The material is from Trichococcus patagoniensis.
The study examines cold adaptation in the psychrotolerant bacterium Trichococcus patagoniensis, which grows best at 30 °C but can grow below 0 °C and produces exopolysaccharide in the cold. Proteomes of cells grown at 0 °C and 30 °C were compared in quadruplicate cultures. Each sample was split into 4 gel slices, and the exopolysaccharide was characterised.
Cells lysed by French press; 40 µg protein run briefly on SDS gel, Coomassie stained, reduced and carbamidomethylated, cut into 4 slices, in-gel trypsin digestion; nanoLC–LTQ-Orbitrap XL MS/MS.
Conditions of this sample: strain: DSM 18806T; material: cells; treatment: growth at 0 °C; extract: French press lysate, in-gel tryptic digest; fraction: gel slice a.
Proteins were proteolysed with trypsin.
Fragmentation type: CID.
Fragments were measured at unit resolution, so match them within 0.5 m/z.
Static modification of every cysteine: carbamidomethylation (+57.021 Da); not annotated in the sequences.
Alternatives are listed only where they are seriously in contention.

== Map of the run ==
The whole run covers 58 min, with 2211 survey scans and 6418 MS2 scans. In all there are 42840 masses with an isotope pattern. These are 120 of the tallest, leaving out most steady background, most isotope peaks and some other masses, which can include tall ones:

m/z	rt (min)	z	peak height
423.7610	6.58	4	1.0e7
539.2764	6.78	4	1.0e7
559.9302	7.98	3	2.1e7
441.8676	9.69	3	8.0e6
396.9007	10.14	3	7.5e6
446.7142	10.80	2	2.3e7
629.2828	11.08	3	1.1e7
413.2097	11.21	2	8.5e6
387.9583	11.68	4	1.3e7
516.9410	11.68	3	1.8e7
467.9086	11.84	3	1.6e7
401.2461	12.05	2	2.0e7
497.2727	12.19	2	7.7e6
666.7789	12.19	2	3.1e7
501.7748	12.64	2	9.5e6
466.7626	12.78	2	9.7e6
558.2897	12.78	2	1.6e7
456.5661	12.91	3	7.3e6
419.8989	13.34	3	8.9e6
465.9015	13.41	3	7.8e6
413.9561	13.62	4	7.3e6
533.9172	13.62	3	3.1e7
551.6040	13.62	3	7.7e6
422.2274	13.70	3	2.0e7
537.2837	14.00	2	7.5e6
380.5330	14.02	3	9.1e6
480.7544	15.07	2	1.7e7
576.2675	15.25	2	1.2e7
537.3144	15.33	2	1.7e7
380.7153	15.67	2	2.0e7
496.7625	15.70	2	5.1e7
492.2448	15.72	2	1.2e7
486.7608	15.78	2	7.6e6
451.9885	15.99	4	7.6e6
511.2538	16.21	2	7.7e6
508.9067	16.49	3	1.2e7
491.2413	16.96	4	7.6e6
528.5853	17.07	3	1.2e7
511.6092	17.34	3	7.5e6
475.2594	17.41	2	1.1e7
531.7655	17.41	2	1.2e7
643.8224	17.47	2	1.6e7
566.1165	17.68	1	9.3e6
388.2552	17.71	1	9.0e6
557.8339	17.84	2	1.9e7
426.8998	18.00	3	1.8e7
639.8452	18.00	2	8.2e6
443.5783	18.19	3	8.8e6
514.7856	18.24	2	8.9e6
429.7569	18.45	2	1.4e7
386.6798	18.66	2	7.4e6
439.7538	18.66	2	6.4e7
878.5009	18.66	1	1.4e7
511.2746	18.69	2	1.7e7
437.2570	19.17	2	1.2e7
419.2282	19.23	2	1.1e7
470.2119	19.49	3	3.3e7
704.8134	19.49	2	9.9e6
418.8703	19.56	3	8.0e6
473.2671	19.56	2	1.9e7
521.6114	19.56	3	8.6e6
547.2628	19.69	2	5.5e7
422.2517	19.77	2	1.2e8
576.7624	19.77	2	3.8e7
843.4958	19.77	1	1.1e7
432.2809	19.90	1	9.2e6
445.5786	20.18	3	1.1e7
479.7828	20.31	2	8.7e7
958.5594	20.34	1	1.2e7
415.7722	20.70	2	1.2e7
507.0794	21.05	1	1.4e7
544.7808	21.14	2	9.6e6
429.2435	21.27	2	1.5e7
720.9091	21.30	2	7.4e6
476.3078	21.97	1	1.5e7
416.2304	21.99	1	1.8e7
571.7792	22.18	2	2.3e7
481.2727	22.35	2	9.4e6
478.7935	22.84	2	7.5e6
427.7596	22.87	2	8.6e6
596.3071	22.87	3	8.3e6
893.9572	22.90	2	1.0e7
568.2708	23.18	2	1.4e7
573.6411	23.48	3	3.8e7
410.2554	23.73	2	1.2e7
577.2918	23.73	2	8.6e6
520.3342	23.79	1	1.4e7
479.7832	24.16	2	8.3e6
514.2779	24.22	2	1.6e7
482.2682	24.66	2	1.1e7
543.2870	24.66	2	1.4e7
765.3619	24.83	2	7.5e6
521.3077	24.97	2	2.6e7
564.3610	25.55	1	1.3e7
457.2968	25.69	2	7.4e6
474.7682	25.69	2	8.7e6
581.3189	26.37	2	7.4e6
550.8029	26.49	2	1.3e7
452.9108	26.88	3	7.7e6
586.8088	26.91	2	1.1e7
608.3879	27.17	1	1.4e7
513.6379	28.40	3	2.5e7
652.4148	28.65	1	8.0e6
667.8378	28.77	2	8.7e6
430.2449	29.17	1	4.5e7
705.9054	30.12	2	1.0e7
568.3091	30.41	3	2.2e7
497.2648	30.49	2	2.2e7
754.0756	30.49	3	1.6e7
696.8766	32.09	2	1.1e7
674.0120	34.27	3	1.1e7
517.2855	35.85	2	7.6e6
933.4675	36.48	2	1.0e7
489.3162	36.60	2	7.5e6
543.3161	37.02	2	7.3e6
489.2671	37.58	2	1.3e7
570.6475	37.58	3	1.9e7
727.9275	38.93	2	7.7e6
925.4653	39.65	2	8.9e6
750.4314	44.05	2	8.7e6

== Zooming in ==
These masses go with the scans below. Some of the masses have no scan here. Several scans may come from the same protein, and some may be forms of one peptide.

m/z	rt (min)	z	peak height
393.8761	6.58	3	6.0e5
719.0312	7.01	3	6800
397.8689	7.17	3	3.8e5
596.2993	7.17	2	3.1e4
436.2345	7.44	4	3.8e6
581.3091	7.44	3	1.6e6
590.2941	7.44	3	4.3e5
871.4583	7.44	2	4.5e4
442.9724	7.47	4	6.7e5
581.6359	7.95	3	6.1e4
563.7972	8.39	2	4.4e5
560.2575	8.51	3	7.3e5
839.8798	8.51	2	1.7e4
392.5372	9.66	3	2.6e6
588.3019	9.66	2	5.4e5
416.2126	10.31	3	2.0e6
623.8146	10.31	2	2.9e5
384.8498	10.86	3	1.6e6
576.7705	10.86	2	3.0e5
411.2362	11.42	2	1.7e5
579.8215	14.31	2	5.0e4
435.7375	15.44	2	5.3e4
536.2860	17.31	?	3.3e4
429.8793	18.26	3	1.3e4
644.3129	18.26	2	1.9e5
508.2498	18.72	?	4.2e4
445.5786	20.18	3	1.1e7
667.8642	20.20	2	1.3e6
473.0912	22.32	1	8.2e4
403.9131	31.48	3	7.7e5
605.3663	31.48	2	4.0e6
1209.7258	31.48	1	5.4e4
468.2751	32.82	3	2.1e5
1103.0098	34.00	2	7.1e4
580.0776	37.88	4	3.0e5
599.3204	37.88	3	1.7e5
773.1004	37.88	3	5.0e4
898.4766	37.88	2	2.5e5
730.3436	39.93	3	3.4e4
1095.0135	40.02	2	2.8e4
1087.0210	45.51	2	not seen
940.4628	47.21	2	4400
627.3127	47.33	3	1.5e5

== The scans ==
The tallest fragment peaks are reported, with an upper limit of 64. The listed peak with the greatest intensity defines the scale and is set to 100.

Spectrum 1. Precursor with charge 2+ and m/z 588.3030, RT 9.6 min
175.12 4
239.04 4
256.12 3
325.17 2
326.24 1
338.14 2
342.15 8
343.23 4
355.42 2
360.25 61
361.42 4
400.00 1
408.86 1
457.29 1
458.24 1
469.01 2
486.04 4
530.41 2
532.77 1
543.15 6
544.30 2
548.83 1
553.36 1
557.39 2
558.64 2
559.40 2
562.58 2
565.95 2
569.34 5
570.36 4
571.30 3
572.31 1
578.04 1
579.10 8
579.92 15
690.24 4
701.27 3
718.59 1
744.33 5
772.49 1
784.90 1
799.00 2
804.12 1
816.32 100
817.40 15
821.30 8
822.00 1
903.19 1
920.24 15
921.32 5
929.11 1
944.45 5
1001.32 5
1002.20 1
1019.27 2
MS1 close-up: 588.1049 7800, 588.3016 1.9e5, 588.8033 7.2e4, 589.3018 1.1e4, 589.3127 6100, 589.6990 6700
Fragment ions: 175.12: y1 +R | 360.25: y3 +QG | 690.24: y6 +TND | 821.30: y7 +M | 920.24: y8 +V | 256.12: b2 +VR | 355.42: b3 +V | 486.04: b4 +M | 701.27: b6 +TN | 816.32: b7 +D | 944.45: b8 +Q | 1001.32: b9 +G | 342.15: y3-H2O | 239.04: b2-NH3 | 338.14: b3-NH3 | 569.34: b5-H2O | 361.42: y3+i | 817.40: b7+i | 921.32: y8+i | 1002.20: b9+i
Peptide matches:
  VRVMTNDQGR 99%
From: Translation initiation factor IF-2 (infB, A0A2T5IKA0)

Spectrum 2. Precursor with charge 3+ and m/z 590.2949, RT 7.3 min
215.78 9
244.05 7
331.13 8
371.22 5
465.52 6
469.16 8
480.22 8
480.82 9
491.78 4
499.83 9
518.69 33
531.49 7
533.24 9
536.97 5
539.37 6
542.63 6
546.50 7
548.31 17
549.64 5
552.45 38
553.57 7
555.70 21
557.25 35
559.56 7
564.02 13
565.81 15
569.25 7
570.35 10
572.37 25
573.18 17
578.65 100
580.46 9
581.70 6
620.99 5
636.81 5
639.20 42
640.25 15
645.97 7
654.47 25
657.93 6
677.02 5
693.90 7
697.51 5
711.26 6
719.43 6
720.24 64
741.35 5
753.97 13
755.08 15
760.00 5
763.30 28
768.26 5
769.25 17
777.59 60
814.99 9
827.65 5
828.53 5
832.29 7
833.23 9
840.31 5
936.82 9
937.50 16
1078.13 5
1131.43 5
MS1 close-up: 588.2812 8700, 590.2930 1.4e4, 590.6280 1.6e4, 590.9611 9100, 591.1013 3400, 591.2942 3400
Fragment ions: 244.05: y2 +PK | 639.20: y6 | 840.31: y8 +SN | 937.50: y9 +P | 469.16: y9^2 | 533.24: y10^2 +K | 654.47: y12^2 +KN | 720.24: y13^2 +M | 777.59: y14^2 +D | 518.69: y14^3 | 552.45: y15^3 +T | 331.13: b3 +NTD | 832.29: b7 | 565.81: b10^2 +PSN | 657.93: b12^2 +PS | 763.30: b14^2 +PN | 572.37: b5-H2O | 499.83: b9-H2O^2 | 557.25: b10-H2O^2 or b10-NH3^2 | 640.25: y6+i
Peptide matches:
  NTDMKNKPSNPSPNPK 99%
From: Translation initiation factor IF-2 (infB, A0A2T5IKA0)

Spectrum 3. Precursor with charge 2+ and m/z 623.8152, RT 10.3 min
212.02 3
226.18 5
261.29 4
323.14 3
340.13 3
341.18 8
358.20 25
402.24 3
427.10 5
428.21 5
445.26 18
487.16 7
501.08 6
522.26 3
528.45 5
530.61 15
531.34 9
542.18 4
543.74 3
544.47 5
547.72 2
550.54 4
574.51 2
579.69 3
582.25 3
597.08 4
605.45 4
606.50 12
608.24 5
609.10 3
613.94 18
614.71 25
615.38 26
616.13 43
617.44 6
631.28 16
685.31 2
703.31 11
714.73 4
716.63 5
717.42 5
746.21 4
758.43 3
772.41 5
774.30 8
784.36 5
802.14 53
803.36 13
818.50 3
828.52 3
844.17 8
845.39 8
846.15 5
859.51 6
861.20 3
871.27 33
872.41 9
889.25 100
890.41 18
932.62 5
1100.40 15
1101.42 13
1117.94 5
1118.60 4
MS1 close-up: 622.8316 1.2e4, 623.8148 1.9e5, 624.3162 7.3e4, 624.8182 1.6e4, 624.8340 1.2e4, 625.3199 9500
Fragment ions: 261.29: y2 +NK | 358.20: y3 +P | 445.26: y4 +S | 631.28: y6 +SV | 746.21: y7 +D | 845.39: y8 +V | 402.24: b3 +MNR | 616.13: b5 +VD | 703.31: b6 +S | 802.14: b7 +V | 889.25: b8 +S | 1100.40: b10 +PN | 340.13: y3-H2O | 341.18: y3-NH3 | 427.10: y4-H2O | 428.21: y4-NH3 | 685.31: b6-H2O | 784.36: b7-H2O | 871.27: b8-H2O | 774.30: a7 | 614.71: p-H2O^2 | 890.41: b8+i | 1101.42: b10+i
Peptide matches:
  MNRVDSVSPNK 99%
From: Translation initiation factor IF-2 (infB, A0A2T5IKA0)

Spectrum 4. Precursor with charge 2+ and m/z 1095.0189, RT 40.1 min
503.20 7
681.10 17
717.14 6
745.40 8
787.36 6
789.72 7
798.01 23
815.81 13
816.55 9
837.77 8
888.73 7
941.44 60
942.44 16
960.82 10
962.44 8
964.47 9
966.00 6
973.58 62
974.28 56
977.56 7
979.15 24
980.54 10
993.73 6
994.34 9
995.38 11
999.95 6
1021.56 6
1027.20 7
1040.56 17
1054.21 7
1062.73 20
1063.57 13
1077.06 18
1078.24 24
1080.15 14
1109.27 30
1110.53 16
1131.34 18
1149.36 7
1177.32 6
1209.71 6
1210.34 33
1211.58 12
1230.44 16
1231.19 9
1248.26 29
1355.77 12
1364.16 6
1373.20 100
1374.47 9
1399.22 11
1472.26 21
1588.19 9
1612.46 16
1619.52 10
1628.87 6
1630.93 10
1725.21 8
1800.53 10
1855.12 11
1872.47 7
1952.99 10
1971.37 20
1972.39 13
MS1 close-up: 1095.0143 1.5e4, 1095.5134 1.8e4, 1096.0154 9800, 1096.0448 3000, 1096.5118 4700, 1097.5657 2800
Fragment ions: 994.34: y9 | 1109.27: y10 +D | 1210.34: y11 +T | 1373.20: y12 +Y | 1472.26: y13 +V | 1619.52: y14 +F | 973.58: y17^2 +PET | 717.14: b6 | 979.15: b8 +VY | 1080.15: b9 +T | 1399.22: b12 +DGM[+15.9949] | 1612.46: b14 +NV | 1872.47: b16 +ME | 1971.37: b17 +V | 798.01: b7-H2O | 1177.32: b10-H2O | 1972.39: b17+i
Peptide matches:
  ELPETFVYTDGM[+15.9949]NVMEVAK 90%
  ELPETFVYTDGMNVM[+15.9949]EVAK 10%
Too few site-determining ions to place the modification firmly.
From: Translation initiation factor IF-2 (infB, A0A2T5IKA0)

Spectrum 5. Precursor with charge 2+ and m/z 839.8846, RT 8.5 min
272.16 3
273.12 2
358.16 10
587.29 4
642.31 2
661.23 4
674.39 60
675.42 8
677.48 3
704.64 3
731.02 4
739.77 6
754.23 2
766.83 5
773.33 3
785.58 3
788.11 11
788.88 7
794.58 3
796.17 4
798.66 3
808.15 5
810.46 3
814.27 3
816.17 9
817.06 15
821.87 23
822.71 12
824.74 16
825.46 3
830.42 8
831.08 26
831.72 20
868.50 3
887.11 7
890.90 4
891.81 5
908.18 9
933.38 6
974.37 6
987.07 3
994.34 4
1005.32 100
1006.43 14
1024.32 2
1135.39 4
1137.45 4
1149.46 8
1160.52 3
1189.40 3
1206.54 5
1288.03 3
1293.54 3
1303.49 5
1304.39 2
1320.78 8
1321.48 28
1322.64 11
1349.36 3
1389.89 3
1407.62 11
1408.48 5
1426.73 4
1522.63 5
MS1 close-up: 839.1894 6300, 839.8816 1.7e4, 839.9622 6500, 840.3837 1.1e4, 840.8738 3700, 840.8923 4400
Fragment ions: 272.16: y2 +PR | 587.29: y6 | 674.39: y7 +S | 974.37: y10 +GQN[+0.9840] | 1137.45: y11 +Y | 1321.48: y13 +PS | 661.23: y13^2 | 358.16: b3 +SNR | 1005.32: b9 | 1149.46: b11 +SG | 1293.54: b13 +GS | 1407.62: b14 +N | 1303.49: y13-H2O | 1189.40: b12-NH3 | 831.08: p-H2O^2 | 831.72: p-NH3^2 | 675.42: y7+i | 1006.43: b9+i | 1304.39: y13-H2O+i | 1322.64: y13+i | 1408.48: b14+i
Peptide matches:
  SNRPSYGQN[+0.9840]SGGSNPR 95%
From: Translation initiation factor IF-2 (infB, A0A2T5IKA0)

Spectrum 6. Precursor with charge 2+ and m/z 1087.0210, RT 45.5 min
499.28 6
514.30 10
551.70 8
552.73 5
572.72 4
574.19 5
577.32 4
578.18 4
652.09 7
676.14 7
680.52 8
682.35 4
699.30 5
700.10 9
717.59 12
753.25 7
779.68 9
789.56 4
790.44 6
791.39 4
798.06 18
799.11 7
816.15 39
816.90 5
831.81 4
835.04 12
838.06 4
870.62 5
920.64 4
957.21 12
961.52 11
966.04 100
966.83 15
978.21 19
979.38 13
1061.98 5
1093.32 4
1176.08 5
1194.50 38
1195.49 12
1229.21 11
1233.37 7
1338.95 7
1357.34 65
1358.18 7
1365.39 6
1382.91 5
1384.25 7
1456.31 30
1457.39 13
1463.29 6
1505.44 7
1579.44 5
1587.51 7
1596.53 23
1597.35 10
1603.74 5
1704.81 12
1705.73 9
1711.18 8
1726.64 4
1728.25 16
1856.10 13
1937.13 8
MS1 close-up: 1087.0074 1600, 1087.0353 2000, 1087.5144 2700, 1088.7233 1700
Against scan 4, this peptide measures about 16.00 Da lighter. Shifted by that mass: scan 4's b14 to 1596.53, y9 to 978.21, y10 to 1093.32, y11 to 1194.50, y12 to 1357.34.
Fragment ions: 577.32: y5 | 676.14: y6 +V | 790.44: y7 +N | 978.21: y9 +GM | 1093.32: y10 +D | 1194.50: y11 +T | 1357.34: y12 +Y | 1456.31: y13 +V | 1603.74: y14 +F | 1704.81: y15 +T | 966.04: y17^2 +PE | 816.15: b7 | 1596.53: b14 | 699.30: b6-H2O | 961.52: b8-H2O | 1365.39: b12-H2O | 1358.18: y12+i | 1457.39: y13+i | 1597.35: b14+i | 1705.73: y15+i
Peptide matches:
  ELPETFVYTDGMNVMEVAK 99%
From: Translation initiation factor IF-2 (infB, A0A2T5IKA0)

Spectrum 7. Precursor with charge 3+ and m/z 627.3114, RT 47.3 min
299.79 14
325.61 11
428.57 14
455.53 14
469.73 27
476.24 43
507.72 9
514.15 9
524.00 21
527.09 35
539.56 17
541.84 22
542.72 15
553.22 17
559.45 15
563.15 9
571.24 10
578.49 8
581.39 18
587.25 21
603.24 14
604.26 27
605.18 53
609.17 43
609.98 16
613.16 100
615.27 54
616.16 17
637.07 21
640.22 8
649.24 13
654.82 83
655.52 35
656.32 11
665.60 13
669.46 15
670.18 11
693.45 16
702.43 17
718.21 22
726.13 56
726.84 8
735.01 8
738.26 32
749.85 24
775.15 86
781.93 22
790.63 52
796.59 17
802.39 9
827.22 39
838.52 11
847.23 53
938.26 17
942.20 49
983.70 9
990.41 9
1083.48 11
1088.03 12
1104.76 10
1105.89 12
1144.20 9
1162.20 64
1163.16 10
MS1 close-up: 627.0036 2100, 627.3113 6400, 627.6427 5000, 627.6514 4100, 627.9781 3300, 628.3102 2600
Fragment ions: 476.24: y4 | 605.18: y5 +E | 718.21: y6 +I | 775.15: y7 +G | 938.26: y8 +Y | 469.73: y8^2 | 527.09: y9^2 +D | 613.16: y11^2 +AT | 790.63: y14^2 +ELL | 847.23: y15^2 +L | 299.79: b3 +DAL | 827.22: b8 | 942.20: b9 +D | 553.22: b10^2 +Y | 1162.20: b11 +G | 738.26: b14^2 +IEA | 524.00: b5-H2O | 637.07: b6-H2O | 726.13: b7 or y13^2 | 1163.16: b11+i
Peptide matches:
  DALELLATDYGIEAEEK 99%
From: Translation initiation factor IF-2 (infB, A0A2T5IKA0)

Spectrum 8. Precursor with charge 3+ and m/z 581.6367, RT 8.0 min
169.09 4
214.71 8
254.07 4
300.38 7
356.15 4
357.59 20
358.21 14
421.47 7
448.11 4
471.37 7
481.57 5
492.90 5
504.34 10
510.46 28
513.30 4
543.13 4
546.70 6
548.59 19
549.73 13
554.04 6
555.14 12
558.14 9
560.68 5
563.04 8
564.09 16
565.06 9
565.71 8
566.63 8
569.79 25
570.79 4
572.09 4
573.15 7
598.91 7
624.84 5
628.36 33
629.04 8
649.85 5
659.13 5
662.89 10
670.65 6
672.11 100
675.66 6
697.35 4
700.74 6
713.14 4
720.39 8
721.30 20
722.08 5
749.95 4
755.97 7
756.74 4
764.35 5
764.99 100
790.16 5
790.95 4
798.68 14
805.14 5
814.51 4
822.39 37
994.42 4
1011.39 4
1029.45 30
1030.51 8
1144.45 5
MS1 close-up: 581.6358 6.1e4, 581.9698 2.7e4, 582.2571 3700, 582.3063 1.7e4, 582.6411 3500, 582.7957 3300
Fragment ions: 471.37: y4 | 357.59: y6^2 +DK | 628.36: y11^2 | 672.11: y12^2 +S | 721.30: y13^2 +V | 764.99: y14^2 +S | 510.46: y14^3 | 822.39: y15^2 +D | 548.59: y15^3 | 1029.45: b10 | 1144.45: b11 +D | 798.68: b15^2 | 697.35: y6-NH3 | 662.89: y12-H2O^2 | 1030.51: b10+i
Peptide matches:
  VDSVSPNKSN[+0.9840]DKPVQK 70%
  VDSVSPN[+0.9840]KSNDKPVQK 25%
Too few site-determining ions to place the modification firmly.
From: Translation initiation factor IF-2 (infB, A0A2T5IKA0)

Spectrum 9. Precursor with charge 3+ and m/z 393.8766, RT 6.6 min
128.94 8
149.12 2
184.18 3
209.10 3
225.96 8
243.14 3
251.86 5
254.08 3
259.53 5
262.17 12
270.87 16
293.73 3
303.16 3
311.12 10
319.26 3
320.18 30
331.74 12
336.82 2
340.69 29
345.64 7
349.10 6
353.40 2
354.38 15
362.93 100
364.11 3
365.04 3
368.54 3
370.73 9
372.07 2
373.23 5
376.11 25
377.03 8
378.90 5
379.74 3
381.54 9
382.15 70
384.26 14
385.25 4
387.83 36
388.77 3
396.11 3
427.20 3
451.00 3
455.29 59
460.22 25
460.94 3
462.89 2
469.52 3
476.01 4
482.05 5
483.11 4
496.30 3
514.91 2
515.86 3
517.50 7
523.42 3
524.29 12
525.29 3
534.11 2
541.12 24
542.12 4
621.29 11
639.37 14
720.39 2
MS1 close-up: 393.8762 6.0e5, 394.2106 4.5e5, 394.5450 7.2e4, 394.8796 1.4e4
Relative to scan 2, the neutral mass is about 589.25 Da lighter. The peaks in common include scan 2's y6. Moved by the same mass, divided by the ion's charge: scan 2's b7 to 243.14 (b2 here), b12^2 to 362.93 (b7^2 here).
Fragment ions: 455.29: y4 | 639.37: y6 +PS | 243.14: b2 +NK | 427.20: b4 +PS | 541.12: b5 +N | 362.93: b7^2 +PS | 262.17: b5-H2O^2 | 354.38: b7-H2O^2 | 621.29: b6-NH3 or y6-H2O | 387.83: p-H2O^3 | 542.12: b5+i
Peptide matches:
  NKPSNPSPNPK 99%
From: Translation initiation factor IF-2 (infB, A0A2T5IKA0)

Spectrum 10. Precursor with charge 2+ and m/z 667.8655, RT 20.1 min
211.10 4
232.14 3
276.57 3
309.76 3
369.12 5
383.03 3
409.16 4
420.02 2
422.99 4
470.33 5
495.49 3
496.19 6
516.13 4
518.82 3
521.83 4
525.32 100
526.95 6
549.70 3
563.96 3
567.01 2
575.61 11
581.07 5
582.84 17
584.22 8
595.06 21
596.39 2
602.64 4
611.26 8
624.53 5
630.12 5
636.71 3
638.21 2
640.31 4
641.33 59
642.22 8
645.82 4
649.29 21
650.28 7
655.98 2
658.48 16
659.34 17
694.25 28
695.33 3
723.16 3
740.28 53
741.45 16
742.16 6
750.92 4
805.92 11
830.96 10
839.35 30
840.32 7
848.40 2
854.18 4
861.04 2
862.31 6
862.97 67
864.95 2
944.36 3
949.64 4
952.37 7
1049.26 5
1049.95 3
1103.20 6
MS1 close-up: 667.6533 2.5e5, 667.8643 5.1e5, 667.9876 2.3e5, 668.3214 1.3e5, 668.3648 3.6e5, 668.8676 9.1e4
Fragment ions: 232.14: y2 +GR | 369.12: y3 +H | 584.22: y5 +NT | 641.33: y6 +G | 740.28: y7 +V | 839.35: y8 +V | 952.37: y9 +I | 525.32: y10^2 +P | 582.84: y11^2 +D | 611.26: y12^2 +G | 383.03: b4 | 496.19: b5 +I | 694.25: b7 +VV | 848.40: b9-NH3 | 658.48: p-H2O^2 | 642.22: y6+i | 695.33: b7+i | 741.45: y7+i | 840.32: y8+i
Peptide matches:
  IGDPIVVGNTHGR 99%
From: Translation initiation factor IF-2 (infB, A0A2T5IKA0)

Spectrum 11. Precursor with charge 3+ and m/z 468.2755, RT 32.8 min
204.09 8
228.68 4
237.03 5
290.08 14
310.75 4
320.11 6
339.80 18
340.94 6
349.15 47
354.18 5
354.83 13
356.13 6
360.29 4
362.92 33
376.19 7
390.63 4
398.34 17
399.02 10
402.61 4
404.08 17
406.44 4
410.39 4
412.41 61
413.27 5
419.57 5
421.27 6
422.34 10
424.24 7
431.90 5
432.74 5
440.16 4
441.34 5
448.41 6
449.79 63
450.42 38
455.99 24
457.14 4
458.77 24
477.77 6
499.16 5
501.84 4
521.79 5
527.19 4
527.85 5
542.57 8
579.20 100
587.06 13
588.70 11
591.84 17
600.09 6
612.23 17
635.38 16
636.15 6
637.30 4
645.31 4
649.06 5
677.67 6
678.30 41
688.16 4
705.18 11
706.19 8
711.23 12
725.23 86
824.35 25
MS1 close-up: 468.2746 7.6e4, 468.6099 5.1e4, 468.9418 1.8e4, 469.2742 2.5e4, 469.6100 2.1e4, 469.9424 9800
Fragment ions: 204.09: y2 +GK | 579.20: y5 +IFD | 290.08: y5^2 | 678.30: y6 +V | 339.80: y6^2 | 588.70: y10^2 | 645.31: y11^2 +I | 612.23: b5 | 725.23: b6 +I | 362.92: b6^2 | 824.35: b7 +V | 412.41: b7^2 | 542.57: b9^2 +IF
Peptide matches:
  IIRDNIVIFDGK 98%
From: Translation initiation factor IF-2 (infB, A0A2T5IKA0)

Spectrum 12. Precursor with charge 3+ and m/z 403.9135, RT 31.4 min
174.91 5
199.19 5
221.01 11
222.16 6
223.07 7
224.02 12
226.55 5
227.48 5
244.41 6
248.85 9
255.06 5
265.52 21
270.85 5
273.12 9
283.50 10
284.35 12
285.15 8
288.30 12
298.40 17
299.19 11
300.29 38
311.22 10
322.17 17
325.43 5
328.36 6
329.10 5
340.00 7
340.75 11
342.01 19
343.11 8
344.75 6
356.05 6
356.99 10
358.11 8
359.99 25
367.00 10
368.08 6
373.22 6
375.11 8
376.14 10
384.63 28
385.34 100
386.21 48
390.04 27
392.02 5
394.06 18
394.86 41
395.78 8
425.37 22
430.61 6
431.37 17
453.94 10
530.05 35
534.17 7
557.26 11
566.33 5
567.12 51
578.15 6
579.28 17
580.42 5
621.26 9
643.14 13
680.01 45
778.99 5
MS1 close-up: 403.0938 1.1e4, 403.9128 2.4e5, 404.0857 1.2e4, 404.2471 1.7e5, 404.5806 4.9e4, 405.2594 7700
Fragment ions: 359.99: y3 +VNK | 530.05: y5 +VA | 265.52: y5^2 | 643.14: y6 +I | 322.17: y6^2 | 534.17: y10^2 | 356.99: b4 | 453.94: b5 +P | 567.12: b6 +I | 680.01: b7 +I | 340.75: b7^2 | 390.04: b8^2 +V | 342.01: y3-H2O
Peptide matches:
  AADVPIIVAVNK 99%
From: Translation initiation factor IF-2 (infB, A0A2T5IKA0)

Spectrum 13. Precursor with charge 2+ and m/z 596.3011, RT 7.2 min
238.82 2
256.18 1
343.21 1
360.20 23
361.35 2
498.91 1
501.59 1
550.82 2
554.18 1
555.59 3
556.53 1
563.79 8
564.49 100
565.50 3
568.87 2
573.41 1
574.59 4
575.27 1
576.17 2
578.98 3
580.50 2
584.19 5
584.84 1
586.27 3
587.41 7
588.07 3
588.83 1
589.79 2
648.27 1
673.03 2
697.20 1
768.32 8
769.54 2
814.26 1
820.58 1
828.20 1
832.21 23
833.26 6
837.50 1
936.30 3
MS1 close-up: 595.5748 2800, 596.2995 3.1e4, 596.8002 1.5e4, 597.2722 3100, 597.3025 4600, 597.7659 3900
Relative to scan 1, the neutral mass is about 16.00 Da heavier. Recurring here: scan 1's y3. Shifted by that mass: scan 1's b7 to 832.21, y8 to 936.30.
Fragment ions: 360.20: y3 +QGR | 936.30: y8 | 832.21: b7 | 586.27: b5-NH3 | 587.41: p-H2O^2 | 361.35: y3+i | 833.26: b7+i
Peptide matches:
  VRVM[+15.9949]TNDQGR 90%
From: Translation initiation factor IF-2 (infB, A0A2T5IKA0)

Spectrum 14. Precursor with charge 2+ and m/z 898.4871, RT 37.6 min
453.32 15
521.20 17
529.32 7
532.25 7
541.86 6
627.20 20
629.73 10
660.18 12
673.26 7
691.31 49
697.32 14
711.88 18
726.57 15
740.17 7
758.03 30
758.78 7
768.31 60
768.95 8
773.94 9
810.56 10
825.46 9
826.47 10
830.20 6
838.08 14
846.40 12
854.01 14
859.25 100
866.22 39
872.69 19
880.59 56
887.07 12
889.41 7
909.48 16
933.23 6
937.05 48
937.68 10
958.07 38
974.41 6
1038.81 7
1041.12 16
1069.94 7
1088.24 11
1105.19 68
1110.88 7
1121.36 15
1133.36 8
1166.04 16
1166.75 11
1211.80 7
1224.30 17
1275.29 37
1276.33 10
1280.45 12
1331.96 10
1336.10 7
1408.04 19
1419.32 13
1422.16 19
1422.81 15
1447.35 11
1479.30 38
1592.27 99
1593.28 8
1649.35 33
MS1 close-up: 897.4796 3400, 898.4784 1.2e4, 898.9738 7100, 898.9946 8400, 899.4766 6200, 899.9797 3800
Fragment ions: 758.03: y7 | 859.25: y8 +T | 958.07: y9 +V | 1105.19: y10 +M[+15.9949] | 1275.29: y12 +GI | 711.88: y13^2 +M[+15.9949] | 768.31: y14^2 +L | 691.31: b6 | 838.08: b7 +M[+15.9949] | 937.05: b8 +V | 1280.45: b11 +TQN | 1479.30: b13 +QA | 1649.35: b15 +LG | 740.17: y7-H2O | 1088.24: y10-NH3 | 673.26: b6-H2O | 889.41: p-H2O^2 | 1276.33: y12+i
Peptide matches:
  LFLM[+15.9949]GIM[+15.9949]VTQNQALGK 90%
From: Translation initiation factor IF-2 (infB, A0A2T5IKA0)

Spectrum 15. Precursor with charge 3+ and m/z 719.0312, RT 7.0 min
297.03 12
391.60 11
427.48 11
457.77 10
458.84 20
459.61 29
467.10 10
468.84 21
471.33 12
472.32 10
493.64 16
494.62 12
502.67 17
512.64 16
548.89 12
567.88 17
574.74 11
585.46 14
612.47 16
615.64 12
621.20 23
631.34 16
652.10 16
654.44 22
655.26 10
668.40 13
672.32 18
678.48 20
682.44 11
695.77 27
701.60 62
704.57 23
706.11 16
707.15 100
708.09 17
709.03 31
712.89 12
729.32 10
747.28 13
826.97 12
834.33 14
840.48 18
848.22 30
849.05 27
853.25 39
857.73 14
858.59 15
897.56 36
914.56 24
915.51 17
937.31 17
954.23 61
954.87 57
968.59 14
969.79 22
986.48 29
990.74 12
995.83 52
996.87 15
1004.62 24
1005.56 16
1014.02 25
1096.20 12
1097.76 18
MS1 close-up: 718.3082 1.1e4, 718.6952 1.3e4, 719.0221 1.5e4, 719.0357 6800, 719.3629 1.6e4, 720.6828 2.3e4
Fragment ions: 729.32: y6 | 914.56: y8 +GQ | 654.44: b6 | 853.25: b8 +QA | 427.48: b8^2 | 585.46: b11^2 +TSQ | 621.20: b12^2 +A | 954.23: b18^2 | 1004.62: b19^2 +T | 968.59: y9-NH3 | 995.83: b19-H2O^2 | 655.26: b6+i | 915.51: y8+i
Peptide matches:
  NTNRPAQATSQAGQNRPNTK picked at isotope +1 40%
  NTNRPAQATSQAGQ[+0.9840]NRPNTK 20%
  NTNRPAQATSQ[+0.9840]AGQNRPNTK 5%
  NTNRPAQATSQAGQN[+0.9840]RPNTK 5%
From: Translation initiation factor IF-2 (infB, A0A2T5IKA0), if the peptide is right

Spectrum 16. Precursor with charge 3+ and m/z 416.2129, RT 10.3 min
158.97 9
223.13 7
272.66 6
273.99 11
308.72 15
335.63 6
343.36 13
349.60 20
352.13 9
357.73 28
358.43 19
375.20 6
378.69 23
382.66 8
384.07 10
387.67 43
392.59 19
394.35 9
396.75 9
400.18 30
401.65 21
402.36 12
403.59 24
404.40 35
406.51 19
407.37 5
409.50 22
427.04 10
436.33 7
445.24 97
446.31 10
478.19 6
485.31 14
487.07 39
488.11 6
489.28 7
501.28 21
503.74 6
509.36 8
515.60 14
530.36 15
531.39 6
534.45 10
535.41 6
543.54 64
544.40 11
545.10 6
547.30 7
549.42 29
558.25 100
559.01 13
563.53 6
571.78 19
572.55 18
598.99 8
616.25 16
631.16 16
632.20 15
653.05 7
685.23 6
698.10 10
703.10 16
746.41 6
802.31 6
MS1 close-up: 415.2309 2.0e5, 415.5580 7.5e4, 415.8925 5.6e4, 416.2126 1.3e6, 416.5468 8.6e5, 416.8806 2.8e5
The same neutral mass as scan 3, in a different charge state and at about the same time. Shared peaks include scan 3's b5, b6, b7, y4, y6 and y7.
Fragment ions: 445.24: y4 | 223.13: y4^2 | 272.66: y5^2 +V | 631.16: y6 +S | 746.41: y7 +D | 558.25: y10^2 +NRV | 616.25: b5 | 308.72: b5^2 | 703.10: b6 +S | 352.13: b6^2 | 802.31: b7 +V | 401.65: b7^2 | 384.07: b3-H2O | 685.23: b6-H2O | 343.36: b6-H2O^2 | 436.33: b8-H2O^2 | 501.28: b4 or y9^2 | 446.31: y4+i
Peptide matches:
  MNRVDSVSPNK 99%
From: Translation initiation factor IF-2 (infB, A0A2T5IKA0)

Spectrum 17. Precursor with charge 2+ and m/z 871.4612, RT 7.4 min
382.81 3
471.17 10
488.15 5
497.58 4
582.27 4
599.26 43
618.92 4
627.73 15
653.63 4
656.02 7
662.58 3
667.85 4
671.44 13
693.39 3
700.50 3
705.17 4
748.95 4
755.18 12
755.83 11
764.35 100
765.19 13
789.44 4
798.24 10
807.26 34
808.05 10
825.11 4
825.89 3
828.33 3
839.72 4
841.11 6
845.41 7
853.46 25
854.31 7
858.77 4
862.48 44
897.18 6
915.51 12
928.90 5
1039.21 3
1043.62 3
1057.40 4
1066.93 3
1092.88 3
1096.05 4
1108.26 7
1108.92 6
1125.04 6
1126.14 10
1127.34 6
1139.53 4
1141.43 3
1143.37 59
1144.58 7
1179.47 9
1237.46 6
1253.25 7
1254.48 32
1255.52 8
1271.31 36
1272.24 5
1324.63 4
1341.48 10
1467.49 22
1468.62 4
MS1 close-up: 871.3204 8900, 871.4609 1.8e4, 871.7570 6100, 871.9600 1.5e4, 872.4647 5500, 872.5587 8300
Fragment ions: 471.17: y4 | 599.26: y5 +K | 828.33: y7 +ND | 915.51: y8 +S | 1043.62: y9 +K | 1254.48: y11 +PN | 627.73: y11^2 | 1341.48: y12 +S | 671.44: y12^2 | 764.35: y14^2 +SV | 488.15: b5 | 1143.37: b11 | 1271.31: b12 +K | 1467.49: b14 +PV | 798.24: b15^2 +Q | 582.27: y5-NH3 | 1139.53: y10-H2O | 1237.46: y11-NH3 | 1324.63: y12-NH3 | 755.18: y14-H2O^2 | 862.48: p-H2O^2 | 1255.52: y11+i | 1272.24: b12+i | 1468.62: b14+i
Peptide matches:
  VDSVSPNKSNDKPVQK 99%
From: Translation initiation factor IF-2 (infB, A0A2T5IKA0)

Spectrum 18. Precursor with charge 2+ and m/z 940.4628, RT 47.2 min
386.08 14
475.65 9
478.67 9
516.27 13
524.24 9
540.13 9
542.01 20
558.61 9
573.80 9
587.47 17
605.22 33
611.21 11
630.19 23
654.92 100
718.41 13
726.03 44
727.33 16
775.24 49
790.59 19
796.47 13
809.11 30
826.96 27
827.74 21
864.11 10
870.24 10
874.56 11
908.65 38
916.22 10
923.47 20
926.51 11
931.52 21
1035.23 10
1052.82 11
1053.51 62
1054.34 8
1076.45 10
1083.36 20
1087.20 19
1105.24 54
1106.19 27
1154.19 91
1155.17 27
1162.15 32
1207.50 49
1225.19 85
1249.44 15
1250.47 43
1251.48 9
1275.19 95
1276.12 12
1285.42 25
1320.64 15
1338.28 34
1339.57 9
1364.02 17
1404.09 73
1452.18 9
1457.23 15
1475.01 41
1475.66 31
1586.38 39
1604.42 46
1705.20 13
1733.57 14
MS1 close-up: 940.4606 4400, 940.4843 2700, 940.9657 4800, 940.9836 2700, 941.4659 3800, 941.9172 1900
The same neutral mass as scan 7, at another charge and at about the same time. The peaks in common include scan 7's b8, b11, y5, y7 and y14^2.
Fragment ions: 605.22: y5 | 775.24: y7 +GI | 1154.19: y10 +TDY | 1225.19: y11 +A | 1338.28: y12 +L | 790.59: y14^2 +EL | 542.01: b5 | 654.92: b6 +L | 726.03: b7 +A | 826.96: b8 +T | 1105.24: b10 +DY | 1162.15: b11 +G | 1275.19: b12 +I | 1604.42: b15 +EAE | 1733.57: b16 +E | 1035.23: y9-H2O | 809.11: b8-H2O | 1087.20: b10-H2O | 1586.38: b15-H2O | 1106.19: b10+i | 1155.17: y10+i | 1276.12: b12+i
Peptide matches:
  DALELLATDYGIEAEEK 99%
From: Translation initiation factor IF-2 (infB, A0A2T5IKA0)

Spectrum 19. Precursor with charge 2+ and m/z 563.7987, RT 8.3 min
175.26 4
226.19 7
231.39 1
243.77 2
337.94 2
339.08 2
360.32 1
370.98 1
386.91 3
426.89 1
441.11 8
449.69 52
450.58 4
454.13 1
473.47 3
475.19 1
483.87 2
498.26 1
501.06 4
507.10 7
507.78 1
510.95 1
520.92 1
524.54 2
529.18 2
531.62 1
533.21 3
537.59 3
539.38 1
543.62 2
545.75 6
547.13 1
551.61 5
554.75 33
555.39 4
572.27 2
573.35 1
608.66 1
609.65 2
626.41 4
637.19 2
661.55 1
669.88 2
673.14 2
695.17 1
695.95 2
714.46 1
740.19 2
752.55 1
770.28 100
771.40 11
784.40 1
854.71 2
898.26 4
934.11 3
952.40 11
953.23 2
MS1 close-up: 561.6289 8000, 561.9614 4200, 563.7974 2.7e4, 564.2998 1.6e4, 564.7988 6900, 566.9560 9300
Fragment ions: 175.26: y1 +R | 501.06: y4 +NPD | 770.28: y7 +PTA | 898.26: y8 +K | 449.69: y8^2 | 507.10: y9^2 +D | 626.41: b6 | 740.19: b7 +N | 952.40: b9 +PD | 339.08: b3-H2O | 554.75: p-H2O^2 | 771.40: y7+i | 953.23: b9+i
Peptide matches:
  IDKPTANPDR 99%
From: Translation initiation factor IF-2 (infB, A0A2T5IKA0)

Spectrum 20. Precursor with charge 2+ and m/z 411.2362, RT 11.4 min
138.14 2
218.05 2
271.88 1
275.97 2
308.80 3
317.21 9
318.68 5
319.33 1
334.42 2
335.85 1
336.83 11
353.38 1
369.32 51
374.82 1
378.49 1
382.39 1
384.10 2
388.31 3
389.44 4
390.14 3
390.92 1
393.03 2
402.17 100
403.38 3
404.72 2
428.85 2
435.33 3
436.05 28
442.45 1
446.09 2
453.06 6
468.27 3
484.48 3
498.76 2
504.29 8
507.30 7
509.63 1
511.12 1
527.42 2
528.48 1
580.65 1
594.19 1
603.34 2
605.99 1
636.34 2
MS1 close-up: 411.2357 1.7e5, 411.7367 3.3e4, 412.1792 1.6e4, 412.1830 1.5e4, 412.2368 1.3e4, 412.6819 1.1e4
Fragment ions: 369.32: y3 +PPR | 468.27: y4 +V | 636.34: y6 +PA | 318.68: y6^2 | 453.06: b5 | 435.33: b5-H2O | 436.05: b5-NH3 | 402.17: p-H2O^2
Peptide matches:
  QGPAVPPR 95%
From: Translation initiation factor IF-2 (infB, A0A2T5IKA0)

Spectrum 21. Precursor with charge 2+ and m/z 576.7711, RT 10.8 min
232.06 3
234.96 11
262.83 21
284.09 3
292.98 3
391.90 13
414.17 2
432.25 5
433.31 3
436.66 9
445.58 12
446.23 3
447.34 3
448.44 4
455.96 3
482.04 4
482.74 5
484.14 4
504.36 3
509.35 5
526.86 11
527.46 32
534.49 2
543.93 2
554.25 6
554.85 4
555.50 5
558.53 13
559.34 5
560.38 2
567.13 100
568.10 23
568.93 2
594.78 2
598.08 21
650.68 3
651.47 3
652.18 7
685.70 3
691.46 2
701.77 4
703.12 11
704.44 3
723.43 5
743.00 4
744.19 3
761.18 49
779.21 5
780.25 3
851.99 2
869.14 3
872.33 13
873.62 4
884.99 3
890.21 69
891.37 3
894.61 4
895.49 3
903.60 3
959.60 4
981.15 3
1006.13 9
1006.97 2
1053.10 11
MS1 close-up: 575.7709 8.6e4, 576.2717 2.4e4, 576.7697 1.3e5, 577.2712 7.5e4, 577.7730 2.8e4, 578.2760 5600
Fragment ions: 284.09: y2 +HK | 598.08: y5 +ANE | 761.18: y6 +Y | 890.21: y7 +E | 445.58: y7^2 | 1053.10: y8 +Y | 262.83: b2 +VY | 391.90: b3 +E | 869.14: b7 | 1006.13: b8 +H | 436.66: y7-H2O^2 | 234.96: a2 | 527.46: y8^2 or y4 | 891.37: y7+i | 1006.97: b8+i
Peptide matches:
  VYEYANEHK 99%
From: Translation initiation factor IF-2 (infB, A0A2T5IKA0)

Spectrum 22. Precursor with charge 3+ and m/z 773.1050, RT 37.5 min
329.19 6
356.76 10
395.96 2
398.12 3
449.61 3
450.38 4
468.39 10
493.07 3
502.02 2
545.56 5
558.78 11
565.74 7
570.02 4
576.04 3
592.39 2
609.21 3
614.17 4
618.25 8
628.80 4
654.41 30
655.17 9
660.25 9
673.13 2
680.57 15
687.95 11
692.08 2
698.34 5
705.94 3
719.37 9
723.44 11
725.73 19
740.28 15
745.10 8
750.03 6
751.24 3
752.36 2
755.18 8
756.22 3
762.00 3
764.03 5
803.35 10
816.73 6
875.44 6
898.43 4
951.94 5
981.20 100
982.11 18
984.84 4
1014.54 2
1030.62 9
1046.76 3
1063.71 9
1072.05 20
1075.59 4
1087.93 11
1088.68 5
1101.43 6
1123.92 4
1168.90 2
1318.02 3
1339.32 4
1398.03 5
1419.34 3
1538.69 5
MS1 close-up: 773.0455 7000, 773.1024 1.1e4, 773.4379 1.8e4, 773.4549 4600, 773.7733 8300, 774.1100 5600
Fragment ions: 898.43: y8 | 981.20: y18^2 | 654.41: y18^3 | 1030.62: y19^2 +V | 1087.93: y20^2 +D | 1123.92: y21^2 +A | 680.57: b7 | 1063.71: b11 | 1072.05: b21^2 | 725.73: y13-H2O^2 or y20^3
Peptide matches:
  AADVPIIVAVNKIDKPTANPDR 99%
From: Translation initiation factor IF-2 (infB, A0A2T5IKA0)

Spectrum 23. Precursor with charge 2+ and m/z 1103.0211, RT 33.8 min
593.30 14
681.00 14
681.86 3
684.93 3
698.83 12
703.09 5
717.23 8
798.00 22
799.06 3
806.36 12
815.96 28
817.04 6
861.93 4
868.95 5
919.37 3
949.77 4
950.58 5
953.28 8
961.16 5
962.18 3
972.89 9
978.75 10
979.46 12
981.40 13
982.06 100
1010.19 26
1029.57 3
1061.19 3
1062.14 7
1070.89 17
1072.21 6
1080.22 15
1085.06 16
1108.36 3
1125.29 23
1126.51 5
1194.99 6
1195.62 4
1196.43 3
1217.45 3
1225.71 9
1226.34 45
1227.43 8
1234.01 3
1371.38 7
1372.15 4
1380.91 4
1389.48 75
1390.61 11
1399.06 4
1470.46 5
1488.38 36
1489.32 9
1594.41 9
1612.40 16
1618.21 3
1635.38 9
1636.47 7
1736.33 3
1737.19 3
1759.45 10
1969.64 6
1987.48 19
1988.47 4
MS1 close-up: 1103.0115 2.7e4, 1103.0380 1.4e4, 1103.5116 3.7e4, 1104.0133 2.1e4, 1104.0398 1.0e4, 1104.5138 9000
Relative to scan 4, the neutral mass is about 16.00 Da heavier. Shared peaks include scan 4's b6, b8, b9 and b14. Shifted by that mass: scan 4's b17 to 1987.48, y9 to 1010.19, y10 to 1125.29, y11 to 1226.34, y12 to 1389.48.
Fragment ions: 593.30: y5 | 806.36: y7 +NV | 953.28: y8 +M[+15.9949] | 1010.19: y9 +G | 1125.29: y10 +D | 1226.34: y11 +T | 1389.48: y12 +Y | 1488.38: y13 +V | 1635.38: y14 +F | 1736.33: y15 +T | 982.06: y17^2 +PE | 717.23: b6 | 815.96: b7 +V | 979.46: b8 +Y | 1080.22: b9 +T | 1612.40: b14 | 1759.45: b15 +M[+15.9949] | 1987.48: b17 +EV | 1470.46: y13-H2O | 972.89: y17-H2O^2 | 798.00: b7-H2O | 961.16: b8-H2O | 1062.14: b9-H2O | 1594.41: b14-H2O | 1969.64: b17-H2O | 799.06: b7-H2O+i | 817.04: b7+i | 962.18: b8-H2O+i | 1227.43: y11+i | 1390.61: y12+i | 1489.32: y13+i | 1636.47: y14+i | 1737.19: y15+i | 1988.47: b17+i
Peptide matches:
  ELPETFVYTDGM[+15.9949]NVM[+15.9949]EVAK 99%
From: Translation initiation factor IF-2 (infB, A0A2T5IKA0)

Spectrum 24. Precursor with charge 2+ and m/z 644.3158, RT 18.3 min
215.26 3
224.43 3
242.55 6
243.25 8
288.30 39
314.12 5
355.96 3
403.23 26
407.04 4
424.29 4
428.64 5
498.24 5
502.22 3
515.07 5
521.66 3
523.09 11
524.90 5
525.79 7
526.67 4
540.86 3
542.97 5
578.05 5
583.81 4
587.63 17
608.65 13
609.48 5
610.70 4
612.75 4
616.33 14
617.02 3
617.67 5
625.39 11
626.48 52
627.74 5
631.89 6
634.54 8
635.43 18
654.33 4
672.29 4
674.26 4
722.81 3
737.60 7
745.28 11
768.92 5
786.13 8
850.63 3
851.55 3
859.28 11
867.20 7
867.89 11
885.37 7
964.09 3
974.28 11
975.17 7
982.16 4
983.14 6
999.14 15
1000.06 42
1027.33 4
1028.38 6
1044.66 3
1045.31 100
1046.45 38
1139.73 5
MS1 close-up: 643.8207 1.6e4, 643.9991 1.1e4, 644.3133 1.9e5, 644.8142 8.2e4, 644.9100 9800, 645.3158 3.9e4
Fragment ions: 288.30: y2 +IR | 403.23: y3 +D | 502.22: y4 +V | 616.33: y5 +N | 745.28: y6 +E | 859.28: y7 +N | 974.28: y8 +D | 1045.31: y9 +A | 523.09: y9^2 | 587.63: y10^2 +Q[+0.9840] | 243.25: b2 +IQ[+0.9840] | 314.12: b3 +A | 672.29: b6 +DNE | 786.13: b7 +N | 885.37: b8 +V | 1000.06: b9 +D | 1027.33: y9-H2O | 1028.38: y9-NH3 | 867.20: b8-H2O | 635.43: p-H2O^2 | 975.17: y8+i | 1046.45: y9+i
Peptide matches:
  IQ[+0.9840]ADNENVDIR 98%
From: Translation initiation factor IF-2 (infB, A0A2T5IKA0)

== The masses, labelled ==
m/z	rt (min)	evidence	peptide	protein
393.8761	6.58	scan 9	NKPSNPSPNPK	infB
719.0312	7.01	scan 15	NTNRPAQATSQAGQNRPNTK picked at isotope +1 (only a guess)	infB, if the peptide is right
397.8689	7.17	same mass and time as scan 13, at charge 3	VRVM[+15.9949]TNDQGR	infB
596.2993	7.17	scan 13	VRVM[+15.9949]TNDQGR	infB
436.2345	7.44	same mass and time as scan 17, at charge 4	VDSVSPNKSNDKPVQK	infB
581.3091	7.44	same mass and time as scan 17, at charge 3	VDSVSPNKSNDKPVQK	infB
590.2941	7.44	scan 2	NTDMKNKPSNPSPNPK	infB
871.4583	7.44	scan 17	VDSVSPNKSNDKPVQK	infB
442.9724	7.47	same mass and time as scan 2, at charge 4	NTDMKNKPSNPSPNPK	infB
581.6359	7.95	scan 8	VDSVSPNKSN[+0.9840]DKPVQK (site uncertain)	infB
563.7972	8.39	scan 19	IDKPTANPDR	infB
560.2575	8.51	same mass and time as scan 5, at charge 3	SNRPSYGQN[+0.9840]SGGSNPR	infB
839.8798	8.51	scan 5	SNRPSYGQN[+0.9840]SGGSNPR	infB
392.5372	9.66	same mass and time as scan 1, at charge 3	VRVMTNDQGR	infB
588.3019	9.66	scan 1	VRVMTNDQGR	infB
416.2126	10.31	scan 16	MNRVDSVSPNK	infB
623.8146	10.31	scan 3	MNRVDSVSPNK	infB
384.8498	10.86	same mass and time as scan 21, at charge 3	VYEYANEHK	infB
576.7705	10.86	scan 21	VYEYANEHK	infB
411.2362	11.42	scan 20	QGPAVPPR	infB
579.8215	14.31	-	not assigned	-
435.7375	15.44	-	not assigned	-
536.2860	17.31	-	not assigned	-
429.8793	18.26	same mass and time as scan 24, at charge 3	IQ[+0.9840]ADNENVDIR	infB
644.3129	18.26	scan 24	IQ[+0.9840]ADNENVDIR	infB
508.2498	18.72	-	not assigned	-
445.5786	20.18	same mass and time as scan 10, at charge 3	IGDPIVVGNTHGR	infB
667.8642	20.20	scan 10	IGDPIVVGNTHGR	infB
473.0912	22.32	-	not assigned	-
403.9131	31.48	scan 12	AADVPIIVAVNK	infB
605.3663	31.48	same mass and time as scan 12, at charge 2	AADVPIIVAVNK	infB
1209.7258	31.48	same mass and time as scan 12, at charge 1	AADVPIIVAVNK	infB
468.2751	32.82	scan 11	IIRDNIVIFDGK	infB
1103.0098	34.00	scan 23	ELPETFVYTDGM[+15.9949]NVM[+15.9949]EVAK	infB
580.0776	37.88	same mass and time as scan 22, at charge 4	AADVPIIVAVNKIDKPTANPDR	infB
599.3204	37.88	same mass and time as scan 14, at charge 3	LFLM[+15.9949]GIM[+15.9949]VTQNQALGK	infB
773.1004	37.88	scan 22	AADVPIIVAVNKIDKPTANPDR	infB
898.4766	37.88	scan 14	LFLM[+15.9949]GIM[+15.9949]VTQNQALGK	infB
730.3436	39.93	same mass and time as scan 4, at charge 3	ELPETFVYTDGM[+15.9949]NVMEVAK (site uncertain)	infB
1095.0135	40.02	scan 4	ELPETFVYTDGM[+15.9949]NVMEVAK (site uncertain)	infB
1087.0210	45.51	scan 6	ELPETFVYTDGMNVMEVAK	infB
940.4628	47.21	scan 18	DALELLATDYGIEAEEK	infB
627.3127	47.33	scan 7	DALELLATDYGIEAEEK	infB

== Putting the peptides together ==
- Scans 1, 2, 3, 4, 5, 6, 7, 8, 9, 10, 11, 12, 13, 14, 16, 17, 18, 19, 20, 21, 22, 23 and 24: 17 peptides of Translation initiation factor IF-2 (infB, A0A2T5IKA0). These scans cover residues 6-14, 97-112, 148-166, 180-195, 222-229, 233-251, 264-296, 418-439, 523-545, 686-696 and 760-771 of its 817 residues. Scan 15 may belong here too.